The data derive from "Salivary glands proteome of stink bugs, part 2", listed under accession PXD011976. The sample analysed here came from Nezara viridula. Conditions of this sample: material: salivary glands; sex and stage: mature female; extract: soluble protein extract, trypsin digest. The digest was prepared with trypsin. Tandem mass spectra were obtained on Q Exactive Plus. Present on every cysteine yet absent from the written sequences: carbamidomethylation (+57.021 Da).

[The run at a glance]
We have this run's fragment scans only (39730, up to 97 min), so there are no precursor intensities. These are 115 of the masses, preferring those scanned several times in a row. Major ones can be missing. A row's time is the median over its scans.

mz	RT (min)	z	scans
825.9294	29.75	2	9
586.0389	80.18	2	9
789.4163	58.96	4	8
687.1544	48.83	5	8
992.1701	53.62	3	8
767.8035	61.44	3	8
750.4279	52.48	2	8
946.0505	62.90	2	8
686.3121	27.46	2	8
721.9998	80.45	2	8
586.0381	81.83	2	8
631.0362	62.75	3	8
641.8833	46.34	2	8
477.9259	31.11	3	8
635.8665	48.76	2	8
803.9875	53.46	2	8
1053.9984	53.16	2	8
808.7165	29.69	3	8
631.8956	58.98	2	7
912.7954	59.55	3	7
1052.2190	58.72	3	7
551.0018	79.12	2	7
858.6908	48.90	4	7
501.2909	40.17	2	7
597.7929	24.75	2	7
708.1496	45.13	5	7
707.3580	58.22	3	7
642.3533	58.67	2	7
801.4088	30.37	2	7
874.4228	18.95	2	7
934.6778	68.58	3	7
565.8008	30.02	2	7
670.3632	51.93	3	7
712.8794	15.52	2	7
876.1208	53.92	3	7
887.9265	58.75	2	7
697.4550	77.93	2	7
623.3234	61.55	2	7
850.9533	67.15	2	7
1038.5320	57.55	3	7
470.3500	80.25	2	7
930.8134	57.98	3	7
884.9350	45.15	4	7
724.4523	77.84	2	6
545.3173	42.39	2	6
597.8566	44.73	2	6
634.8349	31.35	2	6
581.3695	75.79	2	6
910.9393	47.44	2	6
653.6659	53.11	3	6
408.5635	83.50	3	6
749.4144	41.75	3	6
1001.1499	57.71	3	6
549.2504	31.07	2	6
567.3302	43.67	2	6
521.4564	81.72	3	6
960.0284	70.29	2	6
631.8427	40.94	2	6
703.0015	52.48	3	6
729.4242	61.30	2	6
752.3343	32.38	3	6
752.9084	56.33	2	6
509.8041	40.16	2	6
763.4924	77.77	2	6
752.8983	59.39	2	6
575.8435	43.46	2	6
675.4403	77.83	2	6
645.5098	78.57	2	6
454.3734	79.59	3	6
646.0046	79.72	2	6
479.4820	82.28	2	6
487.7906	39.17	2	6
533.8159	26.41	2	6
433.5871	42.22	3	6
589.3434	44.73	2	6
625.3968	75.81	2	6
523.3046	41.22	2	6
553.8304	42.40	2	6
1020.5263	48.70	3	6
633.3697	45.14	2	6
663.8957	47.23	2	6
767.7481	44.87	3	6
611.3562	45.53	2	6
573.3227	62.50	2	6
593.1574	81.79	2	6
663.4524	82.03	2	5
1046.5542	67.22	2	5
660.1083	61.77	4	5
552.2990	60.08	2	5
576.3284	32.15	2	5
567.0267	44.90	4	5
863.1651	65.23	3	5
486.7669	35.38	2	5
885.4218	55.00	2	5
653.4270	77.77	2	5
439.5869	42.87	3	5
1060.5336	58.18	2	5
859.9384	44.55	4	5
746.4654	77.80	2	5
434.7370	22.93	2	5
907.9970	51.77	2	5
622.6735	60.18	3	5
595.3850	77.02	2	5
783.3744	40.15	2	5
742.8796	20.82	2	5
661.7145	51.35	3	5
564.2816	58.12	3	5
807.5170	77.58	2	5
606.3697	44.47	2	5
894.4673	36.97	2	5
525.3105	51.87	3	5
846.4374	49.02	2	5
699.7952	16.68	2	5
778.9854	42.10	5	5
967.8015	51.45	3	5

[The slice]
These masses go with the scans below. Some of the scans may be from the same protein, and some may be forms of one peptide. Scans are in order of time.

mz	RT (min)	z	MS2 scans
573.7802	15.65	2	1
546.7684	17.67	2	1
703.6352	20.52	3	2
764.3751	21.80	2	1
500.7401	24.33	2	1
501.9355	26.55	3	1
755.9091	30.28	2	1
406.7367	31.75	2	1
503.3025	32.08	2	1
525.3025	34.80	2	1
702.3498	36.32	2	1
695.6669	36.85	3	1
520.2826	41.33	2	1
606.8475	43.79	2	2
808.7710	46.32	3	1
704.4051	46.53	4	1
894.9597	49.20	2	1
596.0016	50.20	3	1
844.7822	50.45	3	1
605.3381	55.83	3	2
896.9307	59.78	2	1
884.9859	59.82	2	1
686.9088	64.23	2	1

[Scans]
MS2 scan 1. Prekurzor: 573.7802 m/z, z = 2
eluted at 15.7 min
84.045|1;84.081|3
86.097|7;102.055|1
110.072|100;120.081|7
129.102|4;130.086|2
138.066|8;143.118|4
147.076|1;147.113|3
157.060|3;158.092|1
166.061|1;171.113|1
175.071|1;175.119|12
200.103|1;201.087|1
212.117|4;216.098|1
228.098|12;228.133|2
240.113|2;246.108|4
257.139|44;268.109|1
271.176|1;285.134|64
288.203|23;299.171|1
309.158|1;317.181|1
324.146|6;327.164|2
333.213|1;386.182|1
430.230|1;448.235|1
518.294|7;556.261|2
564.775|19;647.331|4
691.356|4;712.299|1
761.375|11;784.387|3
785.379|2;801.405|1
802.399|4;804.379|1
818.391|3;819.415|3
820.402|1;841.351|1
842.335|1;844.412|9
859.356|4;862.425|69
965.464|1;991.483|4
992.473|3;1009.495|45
Sequence: HFTNETELR - 99%
Fragment matches: {"imm E-H2O": 84.045, "imm L/I": 86.097, "imm E": 102.055, "imm H": 110.072, "imm F": 120.081, "y1-NH3": 158.092, "y1": 175.119, "int. TN": 216.098, "a2": 257.139, "y2-NH3": 271.176, "b2": 285.134, "y2": 288.203, "b3": 386.182, "y4": 518.294, "prec-H2O^2": 564.775, "y5": 647.331, "b6-H2O": 712.299, "y6": 761.375, "b7-H2O": 841.351, "b7-NH3": 842.335, "y7-H2O": 844.412, "b7": 859.356, "y7": 862.425, "y8-H2O": 991.483, "y8-NH3": 992.473, "y8": 1009.495}

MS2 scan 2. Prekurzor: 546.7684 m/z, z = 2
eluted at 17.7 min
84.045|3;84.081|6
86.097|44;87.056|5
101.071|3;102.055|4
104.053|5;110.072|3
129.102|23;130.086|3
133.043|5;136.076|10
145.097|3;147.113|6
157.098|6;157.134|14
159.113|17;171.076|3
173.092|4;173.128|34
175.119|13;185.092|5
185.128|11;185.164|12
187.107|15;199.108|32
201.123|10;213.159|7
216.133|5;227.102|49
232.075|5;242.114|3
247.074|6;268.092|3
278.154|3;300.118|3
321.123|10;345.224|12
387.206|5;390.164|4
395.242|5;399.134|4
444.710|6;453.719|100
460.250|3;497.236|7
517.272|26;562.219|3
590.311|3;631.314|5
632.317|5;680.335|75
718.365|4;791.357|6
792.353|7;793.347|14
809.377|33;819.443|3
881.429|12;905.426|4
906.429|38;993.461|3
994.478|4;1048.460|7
Sequence: VSPEYGDAVR - 99%
Fragment matches: {"imm E-H2O": 84.045, "imm E": 102.055, "imm Y": 136.076, "int. SP-CO": 157.098, "a2": 159.113, "y1": 175.119, "int. SP": 185.092, "b2": 187.107, "int. PE-CO": 199.108, "int. PE": 227.102, "y3": 345.224, "int. PEY": 390.164, "y8-H2O^2": 444.710, "y8^2": 453.719, "y4": 460.250, "y9^2": 497.236, "y5": 517.272, "y6": 680.335, "y7-NH3": 792.353, "y7": 809.377, "y8": 906.429, "y9": 993.461}

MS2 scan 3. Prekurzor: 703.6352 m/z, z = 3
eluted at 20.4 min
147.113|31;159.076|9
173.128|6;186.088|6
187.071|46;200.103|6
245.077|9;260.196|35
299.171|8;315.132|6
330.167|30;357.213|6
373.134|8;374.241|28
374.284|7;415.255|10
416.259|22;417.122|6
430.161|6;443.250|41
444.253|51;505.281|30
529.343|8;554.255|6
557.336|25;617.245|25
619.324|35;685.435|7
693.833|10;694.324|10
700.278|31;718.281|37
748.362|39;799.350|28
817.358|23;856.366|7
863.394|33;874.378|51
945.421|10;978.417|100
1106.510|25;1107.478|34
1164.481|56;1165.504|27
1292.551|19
Sequence: DKDEETVGAGEDDENMNLK - 99%
Fragment matches: {"y1": 147.113, "int. GE-CO": 159.076, "int. GAG": 186.088, "int. GE": 187.071, "int. DE": 245.077, "y2": 260.196, "int. GAGE": 315.132, "int. ETV": 330.167, "y3-NH3": 357.213, "int. AGED": 373.134, "y3": 374.241, "y4": 505.281, "b5": 617.245, "y5": 619.324, "b6-H2O": 700.278, "b6": 718.281, "y6": 748.362, "b7-H2O": 799.350, "b7": 817.358, "b8-H2O": 856.366, "y7": 863.394, "b8": 874.378, "b9": 945.421, "y8": 978.417, "y9": 1107.478, "y10": 1164.481, "y12": 1292.551}

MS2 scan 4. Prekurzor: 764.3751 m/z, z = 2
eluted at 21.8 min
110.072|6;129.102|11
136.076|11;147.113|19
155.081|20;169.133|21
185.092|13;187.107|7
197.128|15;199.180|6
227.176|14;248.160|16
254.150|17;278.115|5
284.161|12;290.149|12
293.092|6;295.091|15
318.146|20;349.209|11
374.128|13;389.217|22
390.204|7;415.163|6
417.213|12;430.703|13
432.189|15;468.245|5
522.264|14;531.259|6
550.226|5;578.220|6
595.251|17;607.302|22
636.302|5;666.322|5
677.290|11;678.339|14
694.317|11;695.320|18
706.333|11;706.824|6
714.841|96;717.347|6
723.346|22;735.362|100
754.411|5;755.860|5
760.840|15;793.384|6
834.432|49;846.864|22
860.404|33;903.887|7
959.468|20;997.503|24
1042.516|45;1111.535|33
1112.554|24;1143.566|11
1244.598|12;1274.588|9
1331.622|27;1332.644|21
Sequence: VPGYNYVGAGNSTTK - 99%
Fragment matches: {"y1-H2O": 129.102, "imm Y": 136.076, "y1": 147.113, "int. PG": 155.081, "a2": 169.133, "b2": 197.128, "y2": 248.160, "b3": 254.150, "int. YN": 278.115, "int. PGY": 318.146, "y3": 349.209, "a4": 389.217, "b4": 417.213, "int. PGYN": 432.189, "b5": 531.259, "int. PGYNY": 595.251, "y6": 607.302, "y13^2": 666.322, "b6-NH3": 677.290, "y7": 678.339, "b6": 694.317, "y14-NH3^2": 706.333, "y14^2": 714.841, "y8-H2O": 717.347, "y8": 735.362, "prec-NH3^2": 755.860, "b7": 793.384, "y9": 834.432, "y10": 997.503, "y11": 1111.535, "y12": 1274.588, "y13": 1331.622}
Probably mixed in: SGNDNNGDMSDEVVHSNPYSR [z=3] - b4 374.128, y4 522.264, y6 723.346, y7 860.404, y8 959.468

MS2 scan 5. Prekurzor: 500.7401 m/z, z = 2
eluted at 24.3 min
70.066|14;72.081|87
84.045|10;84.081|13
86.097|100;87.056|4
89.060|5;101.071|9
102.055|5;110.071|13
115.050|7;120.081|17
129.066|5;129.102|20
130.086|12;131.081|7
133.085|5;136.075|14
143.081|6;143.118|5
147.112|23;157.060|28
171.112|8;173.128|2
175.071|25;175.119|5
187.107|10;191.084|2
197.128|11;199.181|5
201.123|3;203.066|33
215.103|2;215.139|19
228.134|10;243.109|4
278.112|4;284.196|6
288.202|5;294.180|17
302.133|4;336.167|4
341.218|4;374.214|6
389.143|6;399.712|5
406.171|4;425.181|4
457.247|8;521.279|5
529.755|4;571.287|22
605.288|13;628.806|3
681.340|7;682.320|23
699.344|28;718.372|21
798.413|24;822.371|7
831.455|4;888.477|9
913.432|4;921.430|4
Sequence: SDVQNYFK - 99%
Fragment matches: {"imm V": 72.081, "imm Q-NH3": 84.045, "imm K-NH3": 84.081, "imm N": 87.056, "imm Q": 101.071, "imm F": 120.081, "y1-H2O": 129.102, "y1-NH3": 130.086, "imm Y": 136.075, "y1": 147.112, "a2": 175.071, "int. DV-CO": 187.107, "b2": 203.066, "int. DV": 215.103, "int. VQ": 228.134, "int. QN": 243.109, "int. NY": 278.112, "y2": 294.180, "b3": 302.133, "y6^2": 399.712, "int. QNY": 406.171, "int. NYF": 425.181, "y3": 457.247, "y4": 571.287, "y5-NH3": 682.320, "y5": 699.344, "y6": 798.413, "y7": 913.432}

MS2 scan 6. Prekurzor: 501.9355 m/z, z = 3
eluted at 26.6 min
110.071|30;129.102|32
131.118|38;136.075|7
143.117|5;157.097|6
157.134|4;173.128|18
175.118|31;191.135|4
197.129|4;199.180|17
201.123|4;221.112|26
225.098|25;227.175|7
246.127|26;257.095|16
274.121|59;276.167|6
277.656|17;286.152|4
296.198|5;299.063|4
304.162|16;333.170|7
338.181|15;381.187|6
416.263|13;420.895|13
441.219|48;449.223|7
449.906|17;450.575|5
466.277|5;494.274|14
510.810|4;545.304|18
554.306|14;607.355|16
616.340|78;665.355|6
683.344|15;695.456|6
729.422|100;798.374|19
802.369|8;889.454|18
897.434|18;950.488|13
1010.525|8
Sequence: GVSHLIVDEIHER - 99%
Fragment matches: {"imm H": 110.071, "a2": 129.102, "b2": 157.097, "y1": 175.118, "y3^2": 221.112, "y4^2": 277.656, "y2-H2O": 286.152, "y2": 304.162, "y5-H2O^2": 333.170, "int. SHL": 338.181, "b4": 381.187, "y10^3": 420.895, "y3": 441.219, "y7^2": 449.223, "y11^3": 449.906, "a5": 466.277, "b5": 494.274, "y4": 554.306, "b6": 607.355, "y5": 683.344, "y6": 798.374, "y7": 897.434, "b9": 950.488, "y8": 1010.525}

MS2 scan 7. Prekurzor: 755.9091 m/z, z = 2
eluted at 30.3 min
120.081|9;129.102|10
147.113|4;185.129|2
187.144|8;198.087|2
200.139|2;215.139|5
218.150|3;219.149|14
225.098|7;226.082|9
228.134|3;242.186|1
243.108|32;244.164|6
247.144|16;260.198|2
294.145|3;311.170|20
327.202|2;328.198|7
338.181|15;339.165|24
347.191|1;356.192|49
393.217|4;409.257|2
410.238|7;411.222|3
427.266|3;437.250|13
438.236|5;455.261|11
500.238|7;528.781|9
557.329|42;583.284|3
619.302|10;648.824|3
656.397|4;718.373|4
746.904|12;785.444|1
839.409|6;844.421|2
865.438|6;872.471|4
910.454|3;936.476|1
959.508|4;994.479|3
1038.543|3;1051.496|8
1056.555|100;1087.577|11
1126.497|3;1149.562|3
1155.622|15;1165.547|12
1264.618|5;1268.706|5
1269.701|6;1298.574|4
Sequence: QNIVPSSEVPLEAK - 99%
Fragment matches: {"y1-H2O": 129.102, "y1": 147.113, "y2-H2O": 200.139, "y2": 218.150, "b2-H2O": 225.098, "b2-NH3": 226.082, "int. NI": 228.134, "b2": 243.108, "int. NIV": 327.202, "a3": 328.198, "b3-H2O": 338.181, "b3-NH3": 339.165, "y3": 347.191, "b3": 356.192, "int. PLEA": 411.222, "a4": 427.266, "b4-H2O": 437.250, "b4-NH3": 438.236, "b4": 455.261, "int. PSSEV": 500.238, "y10^2": 528.781, "y5": 557.329, "y6": 656.397, "prec-H2O^2": 746.904, "y7": 785.444, "y8": 872.471, "b9-H2O": 936.476, "y9": 959.508, "y10-H2O": 1038.543, "y10": 1056.555, "y11": 1155.622, "y12": 1268.706, "y12 isotope": 1269.701}
Probably mixed in: VFVNGEFVGGGSDVK [z=2] - b2 247.144, y7 619.302, y8 718.373, y9 865.438, y10 994.479, y12 1165.547, y13 1264.618

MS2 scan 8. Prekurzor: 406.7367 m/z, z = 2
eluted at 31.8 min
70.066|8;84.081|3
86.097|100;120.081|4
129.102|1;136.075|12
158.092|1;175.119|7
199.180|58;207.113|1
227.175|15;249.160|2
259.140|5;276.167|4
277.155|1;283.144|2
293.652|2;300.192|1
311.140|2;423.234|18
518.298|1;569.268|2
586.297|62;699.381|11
Sequence: ILNEPAR - 25% / none of these - 75%
Fragment matches: {"imm P": 70.066, "imm L/I": 86.097, "y1-NH3": 158.092, "y1": 175.119, "a2": 199.180, "b2": 227.175, "y5^2": 293.652, "y5-NH3": 569.268, "y5": 586.297, "y6": 699.381}

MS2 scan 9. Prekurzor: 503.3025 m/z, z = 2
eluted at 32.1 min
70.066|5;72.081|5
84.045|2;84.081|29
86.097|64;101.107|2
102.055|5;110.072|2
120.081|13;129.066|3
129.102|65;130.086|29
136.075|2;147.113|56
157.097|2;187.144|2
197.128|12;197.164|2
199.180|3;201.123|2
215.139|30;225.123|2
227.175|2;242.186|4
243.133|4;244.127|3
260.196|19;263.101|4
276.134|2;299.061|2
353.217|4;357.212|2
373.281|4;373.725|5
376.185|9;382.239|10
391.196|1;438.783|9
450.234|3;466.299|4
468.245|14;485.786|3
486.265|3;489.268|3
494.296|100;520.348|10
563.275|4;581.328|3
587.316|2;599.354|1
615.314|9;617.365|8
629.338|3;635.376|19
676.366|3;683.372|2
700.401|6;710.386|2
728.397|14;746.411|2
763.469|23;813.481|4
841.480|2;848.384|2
Sequence: EIKDFLLK - 99%
Fragment matches: {"imm E-H2O": 84.045, "imm K-NH3": 84.081, "imm L/I": 86.097, "imm K": 101.107, "a1": 102.055, "imm F": 120.081, "y1-H2O": 129.102, "y1-NH3": 130.086, "y1": 147.113, "int. LL-CO": 199.180, "a2": 215.139, "b2-H2O": 225.123, "int. LL": 227.175, "y2-H2O": 242.186, "b2": 243.133, "int. KD": 244.127, "y2": 260.196, "int. DF": 263.101, "b3-H2O": 353.217, "int. IKD": 357.212, "y3": 373.281, "y6-NH3^2": 373.725, "int. DFL": 376.185, "y6^2": 382.239, "int. KDF": 391.196, "y7^2": 438.783, "b4-H2O": 468.245, "int. DFLL": 489.268, "prec-H2O^2": 494.296, "y4": 520.348, "b5-H2O": 615.314, "y5-H2O": 617.365, "y5": 635.376, "b6-H2O": 728.397, "b6": 746.411, "y6": 763.469, "b7-H2O": 841.480}

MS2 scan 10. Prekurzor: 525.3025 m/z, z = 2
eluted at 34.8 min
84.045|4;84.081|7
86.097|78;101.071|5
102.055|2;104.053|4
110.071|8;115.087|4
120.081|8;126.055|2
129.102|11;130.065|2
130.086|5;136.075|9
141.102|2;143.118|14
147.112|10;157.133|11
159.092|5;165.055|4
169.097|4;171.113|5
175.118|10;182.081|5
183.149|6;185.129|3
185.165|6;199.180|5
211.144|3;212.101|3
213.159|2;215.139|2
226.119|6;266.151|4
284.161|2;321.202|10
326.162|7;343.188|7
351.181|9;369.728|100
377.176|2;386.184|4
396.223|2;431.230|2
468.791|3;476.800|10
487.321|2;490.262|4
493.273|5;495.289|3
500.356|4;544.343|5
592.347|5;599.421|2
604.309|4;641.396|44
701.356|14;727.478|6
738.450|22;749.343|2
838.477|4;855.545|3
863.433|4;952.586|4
Sequence: (-17.03)-QSLPPGLQVK - 98%
Fragment matches: {"a1": 84.045, "imm K-NH3": 84.081, "imm L/I": 86.097, "imm Q": 101.071, "y1-H2O": 129.102, "y1-NH3": 130.086, "int. GL-CO": 143.118, "y1": 147.112, "int. GL": 171.113, "int. LP-CO": 183.149, "int. LP": 211.144, "a3": 284.161, "y6^2": 321.202, "y7^2": 369.728, "int. PGLQ": 396.223, "y4": 487.321, "int. PPGLQ": 493.273, "int. PGLQV": 495.289, "y5": 544.343, "int. PPGLQV": 592.347, "y6": 641.396, "y7": 738.450}

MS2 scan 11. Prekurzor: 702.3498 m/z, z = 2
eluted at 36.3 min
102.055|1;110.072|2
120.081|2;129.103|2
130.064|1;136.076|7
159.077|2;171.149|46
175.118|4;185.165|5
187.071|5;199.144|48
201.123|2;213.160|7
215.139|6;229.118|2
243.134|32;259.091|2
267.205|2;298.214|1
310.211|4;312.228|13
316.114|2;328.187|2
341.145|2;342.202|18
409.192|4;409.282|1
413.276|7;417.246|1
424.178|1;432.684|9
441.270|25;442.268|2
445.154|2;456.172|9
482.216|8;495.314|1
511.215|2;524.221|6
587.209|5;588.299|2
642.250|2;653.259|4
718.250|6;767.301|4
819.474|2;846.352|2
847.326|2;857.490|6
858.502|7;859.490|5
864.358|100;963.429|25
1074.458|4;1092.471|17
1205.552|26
Sequence: VVLEVPNEDMMK - 99%
Fragment matches: {"imm E": 102.055, "y1-H2O": 129.103, "a2": 171.149, "int. VL-CO": 185.165, "b2": 199.144, "int. EV-CO": 201.123, "int. VL": 213.160, "int. LE-CO": 215.139, "int. EV": 229.118, "int. LE": 243.134, "b3": 312.228, "int. PNE": 341.145, "int. VLE": 342.202, "y3": 409.192, "a4": 413.276, "y7^2": 432.684, "b4": 441.270, "int. PNED": 456.172, "y8^2": 482.216, "y4": 524.221, "int. PNEDM": 587.209, "y5": 653.259, "int. PNEDMM": 718.250, "y6": 767.301, "y7-H2O": 846.352, "y7-NH3": 847.326, "y7": 864.358, "y8": 963.429, "y9-H2O": 1074.458, "y9": 1092.471, "y10": 1205.552}

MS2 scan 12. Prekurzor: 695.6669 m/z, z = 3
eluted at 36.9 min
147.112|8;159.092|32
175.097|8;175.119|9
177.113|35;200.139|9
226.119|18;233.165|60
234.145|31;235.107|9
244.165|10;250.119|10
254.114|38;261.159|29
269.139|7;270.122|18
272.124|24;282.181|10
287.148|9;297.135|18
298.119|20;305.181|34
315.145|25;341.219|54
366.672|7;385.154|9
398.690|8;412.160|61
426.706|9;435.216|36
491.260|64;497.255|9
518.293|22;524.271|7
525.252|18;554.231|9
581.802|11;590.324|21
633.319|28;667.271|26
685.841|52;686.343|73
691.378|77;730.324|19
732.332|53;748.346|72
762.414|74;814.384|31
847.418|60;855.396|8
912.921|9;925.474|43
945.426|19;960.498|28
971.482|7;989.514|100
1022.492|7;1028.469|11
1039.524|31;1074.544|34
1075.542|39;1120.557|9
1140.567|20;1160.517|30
Sequence: LFTSHNNMTNYATVWASK - 99%
Fragment matches: {"y1": 147.112, "imm W": 159.092, "a2": 233.165, "y2": 234.145, "int. YA": 235.107, "b2": 261.159, "y3": 305.181, "b7-H2O^2": 398.690, "y4": 491.260, "y5": 590.324, "y6": 691.378, "y7": 762.414, "b7": 814.384, "y16^2": 912.921, "y8": 925.474, "b8": 945.426, "y9-NH3": 1022.492, "b9-H2O": 1028.469, "y9": 1039.524, "y10": 1140.567, "b10": 1160.517}

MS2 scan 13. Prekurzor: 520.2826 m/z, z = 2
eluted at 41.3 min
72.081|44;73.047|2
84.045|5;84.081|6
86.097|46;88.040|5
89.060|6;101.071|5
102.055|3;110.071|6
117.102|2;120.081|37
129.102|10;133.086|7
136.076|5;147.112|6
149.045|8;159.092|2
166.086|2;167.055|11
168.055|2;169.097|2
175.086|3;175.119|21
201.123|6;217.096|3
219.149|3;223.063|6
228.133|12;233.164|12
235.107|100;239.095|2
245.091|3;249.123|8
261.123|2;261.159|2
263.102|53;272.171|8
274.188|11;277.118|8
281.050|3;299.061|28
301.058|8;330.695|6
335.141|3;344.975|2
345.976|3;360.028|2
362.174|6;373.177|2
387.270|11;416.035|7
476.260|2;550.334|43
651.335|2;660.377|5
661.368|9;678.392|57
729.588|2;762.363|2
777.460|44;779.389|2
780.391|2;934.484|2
Sequence: DFVQYLVR - 99%
Fragment matches: {"imm V": 72.081, "imm Q-NH3": 84.045, "imm L/I": 86.097, "a1": 88.040, "imm Q": 101.071, "imm F": 120.081, "imm Y": 136.076, "y1": 175.119, "int. VQ": 228.133, "a2": 235.107, "b2-H2O": 245.091, "b2": 263.102, "y2": 274.188, "b3": 362.174, "y3": 387.270, "y4": 550.334, "y5-NH3": 661.368, "y5": 678.392, "y6": 777.460}

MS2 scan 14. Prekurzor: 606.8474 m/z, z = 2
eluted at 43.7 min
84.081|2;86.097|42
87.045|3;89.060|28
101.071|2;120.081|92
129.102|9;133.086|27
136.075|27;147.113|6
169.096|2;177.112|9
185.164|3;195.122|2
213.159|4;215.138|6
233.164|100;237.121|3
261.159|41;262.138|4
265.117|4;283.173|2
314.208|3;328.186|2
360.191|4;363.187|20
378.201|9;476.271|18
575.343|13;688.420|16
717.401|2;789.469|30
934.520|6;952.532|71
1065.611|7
Sequence: FLYTLVITDK - 99%
Fragment matches: {"imm K-NH3": 84.081, "imm L/I": 86.097, "imm F": 120.081, "y1-H2O": 129.102, "imm Y": 136.075, "y1": 147.113, "int. LV-CO": 185.164, "int. LV": 213.159, "int. TL": 215.138, "a2": 233.164, "int. YT-CO": 237.121, "b2": 261.159, "y2": 262.138, "int. YT": 265.117, "int. TLV": 314.208, "int. LYT-H2O": 360.191, "y3": 363.187, "int. LYT": 378.201, "y4": 476.271, "y5": 575.343, "y6": 688.420, "y7": 789.469, "y8-H2O": 934.520, "y8": 952.532, "y9": 1065.611}

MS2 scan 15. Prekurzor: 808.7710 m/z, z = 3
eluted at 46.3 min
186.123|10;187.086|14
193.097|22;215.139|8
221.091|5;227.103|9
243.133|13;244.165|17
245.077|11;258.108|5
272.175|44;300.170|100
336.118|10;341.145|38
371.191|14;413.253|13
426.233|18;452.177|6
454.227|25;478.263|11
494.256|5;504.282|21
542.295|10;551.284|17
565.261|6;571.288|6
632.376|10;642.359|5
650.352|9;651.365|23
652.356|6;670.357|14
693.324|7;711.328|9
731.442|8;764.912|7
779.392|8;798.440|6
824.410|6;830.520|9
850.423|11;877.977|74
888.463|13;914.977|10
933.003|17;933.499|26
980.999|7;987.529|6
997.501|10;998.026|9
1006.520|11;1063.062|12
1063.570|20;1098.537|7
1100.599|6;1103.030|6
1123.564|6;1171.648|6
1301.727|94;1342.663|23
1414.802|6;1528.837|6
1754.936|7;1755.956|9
Sequence: LWIEQPENIPTCLVVKPYPK - 99%
Fragment matches: {"int. IE-CO": 215.139, "int. PE": 227.103, "int. IE": 243.133, "y2": 244.165, "int. EQ": 258.108, "a2": 272.175, "b2": 300.170, "int. PEN": 341.145, "int. IEQ": 371.191, "b3": 413.253, "int. NIPT": 426.233, "int. PENI": 454.227, "y4": 504.282, "b4": 542.295, "int. PENIP": 551.284, "int. PTCLV": 571.288, "y5": 632.376, "y11-H2O^2": 642.359, "y11^2": 651.365, "b5-H2O": 652.356, "b5": 670.357, "y6": 731.442, "y7": 830.520, "y15^2": 877.977, "y16-H2O^2": 933.003, "y16-NH3^2": 933.499, "y17-NH3^2": 998.026, "y17^2": 1006.520, "y18^2": 1063.062, "y18^2 isotope": 1063.570, "b9": 1123.564, "y11": 1301.727, "y12": 1414.802, "y13": 1528.837, "y15": 1754.936}

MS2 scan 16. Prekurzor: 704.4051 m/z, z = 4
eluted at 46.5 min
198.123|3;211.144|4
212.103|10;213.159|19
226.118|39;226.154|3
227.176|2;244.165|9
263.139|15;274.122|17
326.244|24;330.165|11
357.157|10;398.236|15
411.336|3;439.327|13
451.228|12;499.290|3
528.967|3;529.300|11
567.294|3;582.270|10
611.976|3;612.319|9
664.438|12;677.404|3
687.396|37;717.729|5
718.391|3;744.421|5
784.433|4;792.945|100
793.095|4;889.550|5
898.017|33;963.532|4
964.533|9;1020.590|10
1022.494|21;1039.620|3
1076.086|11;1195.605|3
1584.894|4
Sequence: not identified

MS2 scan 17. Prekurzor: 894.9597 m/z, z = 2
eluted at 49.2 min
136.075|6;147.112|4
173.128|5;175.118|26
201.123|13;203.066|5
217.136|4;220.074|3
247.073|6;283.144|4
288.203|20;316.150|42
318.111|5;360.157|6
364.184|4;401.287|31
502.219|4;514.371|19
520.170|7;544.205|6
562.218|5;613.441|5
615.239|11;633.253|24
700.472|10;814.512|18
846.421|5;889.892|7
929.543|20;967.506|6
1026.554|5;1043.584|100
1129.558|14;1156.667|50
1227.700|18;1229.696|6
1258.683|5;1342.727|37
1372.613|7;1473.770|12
Sequence: SDIMDAINDNSVIIIR - 99%
Fragment matches: {"y1": 175.118, "b2": 203.066, "int. MD": 247.073, "y2": 288.203, "b3": 316.150, "int. MDA": 318.111, "int. DIM": 360.157, "y3": 401.287, "y4": 514.371, "b5-H2O": 544.205, "b5": 562.218, "y5": 613.441, "b6-H2O": 615.239, "b6": 633.253, "y6": 700.472, "y7": 814.512, "y8": 929.543, "y9-NH3": 1026.554, "y9": 1043.584, "y10": 1156.667, "y11": 1227.700, "y12": 1342.727, "y13": 1473.770}

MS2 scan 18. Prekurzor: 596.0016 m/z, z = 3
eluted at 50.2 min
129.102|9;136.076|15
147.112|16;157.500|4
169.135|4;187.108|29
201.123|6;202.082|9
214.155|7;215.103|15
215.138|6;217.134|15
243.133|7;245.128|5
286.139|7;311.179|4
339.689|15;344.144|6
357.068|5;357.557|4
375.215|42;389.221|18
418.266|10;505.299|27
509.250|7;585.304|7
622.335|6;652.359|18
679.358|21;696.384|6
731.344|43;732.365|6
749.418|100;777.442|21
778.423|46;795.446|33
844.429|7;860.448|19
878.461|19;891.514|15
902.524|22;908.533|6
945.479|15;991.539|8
Sequence: QLFHLGVIEPFSGTLK - 99%
Fragment matches: {"y1-H2O": 129.102, "y1": 147.112, "y4-NH3^2": 201.123, "a2": 214.155, "int. TL": 215.138, "int. PF-CO": 217.134, "int. IE": 243.133, "int. PF": 245.128, "b5-H2O^2": 311.179, "b6-H2O^2": 339.689, "y7^2": 375.215, "b3": 389.221, "y4": 418.266, "y5": 505.299, "b4-NH3": 509.250, "b5-NH3": 622.335, "y6": 652.359, "b6-NH3": 679.358, "b6": 696.384, "y7": 749.418, "b7-H2O": 777.442, "b7-NH3": 778.423, "b7": 795.446, "y8-H2O": 860.448, "y8": 878.461, "b8-NH3": 891.514, "b8": 908.533, "y9": 991.539}

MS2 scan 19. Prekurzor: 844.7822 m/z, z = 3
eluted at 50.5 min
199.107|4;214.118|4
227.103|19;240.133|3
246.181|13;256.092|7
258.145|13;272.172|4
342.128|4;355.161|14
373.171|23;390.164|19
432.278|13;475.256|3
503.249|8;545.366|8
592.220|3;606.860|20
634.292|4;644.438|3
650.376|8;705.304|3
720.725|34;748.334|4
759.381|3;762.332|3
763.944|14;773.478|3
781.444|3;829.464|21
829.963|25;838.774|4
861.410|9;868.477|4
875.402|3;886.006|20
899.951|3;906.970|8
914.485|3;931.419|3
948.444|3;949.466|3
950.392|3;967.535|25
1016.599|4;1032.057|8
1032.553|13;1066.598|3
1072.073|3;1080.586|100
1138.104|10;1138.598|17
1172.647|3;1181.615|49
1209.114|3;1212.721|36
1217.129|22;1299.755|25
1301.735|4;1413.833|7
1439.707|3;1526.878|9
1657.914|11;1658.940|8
Sequence: VASDPEYLMNLSPVDKEVISVVK - 99%
Fragment matches: {"int. PE-CO": 199.107, "int. PE": 227.103, "b3-H2O": 240.133, "y2": 246.181, "b3": 258.145, "int. DPE": 342.128, "b4-H2O": 355.161, "b4": 373.171, "int. PEY": 390.164, "y4": 432.278, "int. PEYL": 503.249, "y5": 545.366, "y11^2": 606.860, "int. PEYLM": 634.292, "y6": 644.438, "y12^2": 650.376, "int. PEYLMN": 748.334, "b7": 762.332, "y14^2": 763.944, "y7": 773.478, "y15^2": 829.464, "y15^2 isotope": 829.963, "prec-H2O^3": 838.774, "y16^2": 886.006, "y17^2": 967.535, "y9": 1016.599, "y18^2": 1032.057, "y18^2 isotope": 1032.553, "y19-NH3^2": 1072.073, "y19^2": 1080.586, "y20^2": 1138.104, "y20^2 isotope": 1138.598, "y21^2": 1181.615, "y11": 1212.721, "y22^2": 1217.129, "y12": 1299.755, "y14": 1526.878, "y15": 1657.914}

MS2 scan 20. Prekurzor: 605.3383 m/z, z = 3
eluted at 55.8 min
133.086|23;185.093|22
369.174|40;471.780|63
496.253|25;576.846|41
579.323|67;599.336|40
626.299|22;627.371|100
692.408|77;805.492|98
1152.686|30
Sequence: QTTMVTPLHLLLFGSR - 90%
Fragment matches: {"y8^2": 471.780, "b9-H2O^2": 496.253, "y10^2": 576.846, "y5": 579.323, "prec-H2O^3": 599.336, "y11^2": 627.371, "y6": 692.408, "y7": 805.492, "y10": 1152.686}

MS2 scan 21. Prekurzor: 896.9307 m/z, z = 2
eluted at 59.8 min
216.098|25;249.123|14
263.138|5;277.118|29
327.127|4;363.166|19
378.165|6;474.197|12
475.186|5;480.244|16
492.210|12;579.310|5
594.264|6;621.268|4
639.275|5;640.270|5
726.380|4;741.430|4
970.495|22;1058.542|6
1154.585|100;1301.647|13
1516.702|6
Sequence: FETNFPSPFFVFGEK - 99%
Fragment matches: {"int. TN": 216.098, "a2": 249.123, "b2": 277.118, "int. TNF": 363.166, "b3": 378.165, "b4-H2O": 474.197, "b4-NH3": 475.186, "y4": 480.244, "b4": 492.210, "y5": 579.310, "b5-H2O": 621.268, "b5": 639.275, "y6": 726.380, "y8": 970.495, "y10": 1154.585, "y11": 1301.647}

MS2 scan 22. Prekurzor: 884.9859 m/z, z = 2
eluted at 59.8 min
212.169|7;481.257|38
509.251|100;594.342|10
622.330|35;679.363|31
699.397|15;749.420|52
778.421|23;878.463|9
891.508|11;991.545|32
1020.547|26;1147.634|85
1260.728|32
Compared with scan 18, this peptide measures about 17.03 Da lighter. Recurring here: scan 18's y7, y8 and y9. Moved by the same mass: that scan's b6 to 679.363, b7 to 778.421, b8 to 891.508.
Sequence: (-17.03)-QLFHLGVIEPFSGTLK - 90%
Fragment matches: {"a4": 481.257, "b4": 509.251, "a5": 594.342, "b5": 622.330, "b6": 679.363, "y13^2": 699.397, "y7": 749.420, "b7": 778.421, "y8": 878.463, "b8": 891.508, "y9": 991.545, "b9": 1020.547, "y11": 1147.634, "y12": 1260.728}

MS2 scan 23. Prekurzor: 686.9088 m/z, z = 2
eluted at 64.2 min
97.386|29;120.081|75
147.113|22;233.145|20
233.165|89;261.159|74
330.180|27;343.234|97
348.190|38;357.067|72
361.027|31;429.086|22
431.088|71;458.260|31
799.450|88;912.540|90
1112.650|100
Sequence: LFSLLELVDPVK - 99%
Fragment matches: {"imm F": 120.081, "y1": 147.113, "a2": 233.165, "b2": 261.159, "b3-H2O": 330.180, "y3": 343.234, "b3": 348.190, "y4": 458.260, "y7": 799.450, "y8": 912.540, "y10": 1112.650}

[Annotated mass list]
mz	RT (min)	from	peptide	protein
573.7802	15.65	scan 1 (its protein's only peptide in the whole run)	HFTNETELR	Protein FAM76A (A0A9P0H1J7) (rests on one peptide)
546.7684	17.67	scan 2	VSPEYGDAVR	RNA helicase (A0A9P0HPN9)
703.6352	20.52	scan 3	DKDEETVGAGEDDENMNLK	RNA helicase (A0A9P0HPN9)
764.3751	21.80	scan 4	VPGYNYVGAGNSTTK	RNA helicase (A0A9P0HPN9)
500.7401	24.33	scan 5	SDVQNYFK	peptidyl-tRNA hydrolase (A0A9P0HR45)
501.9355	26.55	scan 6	GVSHLIVDEIHER	RNA helicase (A0A9P0HPN9)
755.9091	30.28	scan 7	QNIVPSSEVPLEAK	RNA helicase (A0A9P0HPN9)
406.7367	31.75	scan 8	ILNEPAR (only a guess)	VWFA domain-containing protein (A0A9P0HGT1), if the peptide is right
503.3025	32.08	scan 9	EIKDFLLK	Large ribosomal subunit protein eL38 (A0A9P0E175)
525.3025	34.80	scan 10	(-17.03)-QSLPPGLQVK	Large ribosomal subunit protein eL38 (A0A9P0E175)
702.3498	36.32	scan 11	VVLEVPNEDMMK	peptidyl-tRNA hydrolase (A0A9P0HR45)
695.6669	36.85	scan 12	LFTSHNNMTNYATVWASK	RNA helicase (A0A9P0HPN9)
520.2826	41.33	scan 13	DFVQYLVR	RNA helicase (A0A9P0HPN9)
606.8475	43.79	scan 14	FLYTLVITDK	Large ribosomal subunit protein eL38 (A0A9P0E175)
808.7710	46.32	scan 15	LWIEQPENIPTCLVVKPYPK	peptidyl-tRNA hydrolase (A0A9P0HR45)
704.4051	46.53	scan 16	unlabelled	-
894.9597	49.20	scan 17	SDIMDAINDNSVIIIR	RNA helicase (A0A9P0HPN9)
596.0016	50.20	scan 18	QLFHLGVIEPFSGTLK	RNA helicase (A0A9P0HPN9)
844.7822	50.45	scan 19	VASDPEYLMNLSPVDKEVISVVK	RNA helicase (A0A9P0HPN9)
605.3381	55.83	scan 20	QTTMVTPLHLLLFGSR	RNA helicase (A0A9P0HPN9)
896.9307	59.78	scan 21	FETNFPSPFFVFGEK	RNA helicase (A0A9P0HPN9)
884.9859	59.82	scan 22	(-17.03)-QLFHLGVIEPFSGTLK	RNA helicase (A0A9P0HPN9)
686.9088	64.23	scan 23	LFSLLELVDPVK	VWFA domain-containing protein (A0A9P0HGT1)

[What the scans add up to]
- Scans 2, 3, 4, 6, 7, 12, 13, 17, 18, 19, 20, 21 and 22: 12 peptides of RNA helicase (NEZAVI_LOCUS13975, A0A9P0HPN9). These scans cover residues 40-54, 64-85, 231-246, 379-394, 488-500, 581-609, 726-743, 1021-1035, 1045-1060 and 1101-1123 of its 1220 residues.
- Scans 5, 11 and 15: 3 peptides of peptidyl-tRNA hydrolase (NEZAVI_LOCUS14604, A0A9P0HR45). These scans cover residues 60-71 and 86-113 of its 120 residues.
- Scans 9, 10 and 14: 3 peptides of Large ribosomal subunit protein eL38 (NEZAVI_LOCUS530, A0A9P0E175). These scans cover residues 7-14, 41-50 and 58-67 of its 70 residues.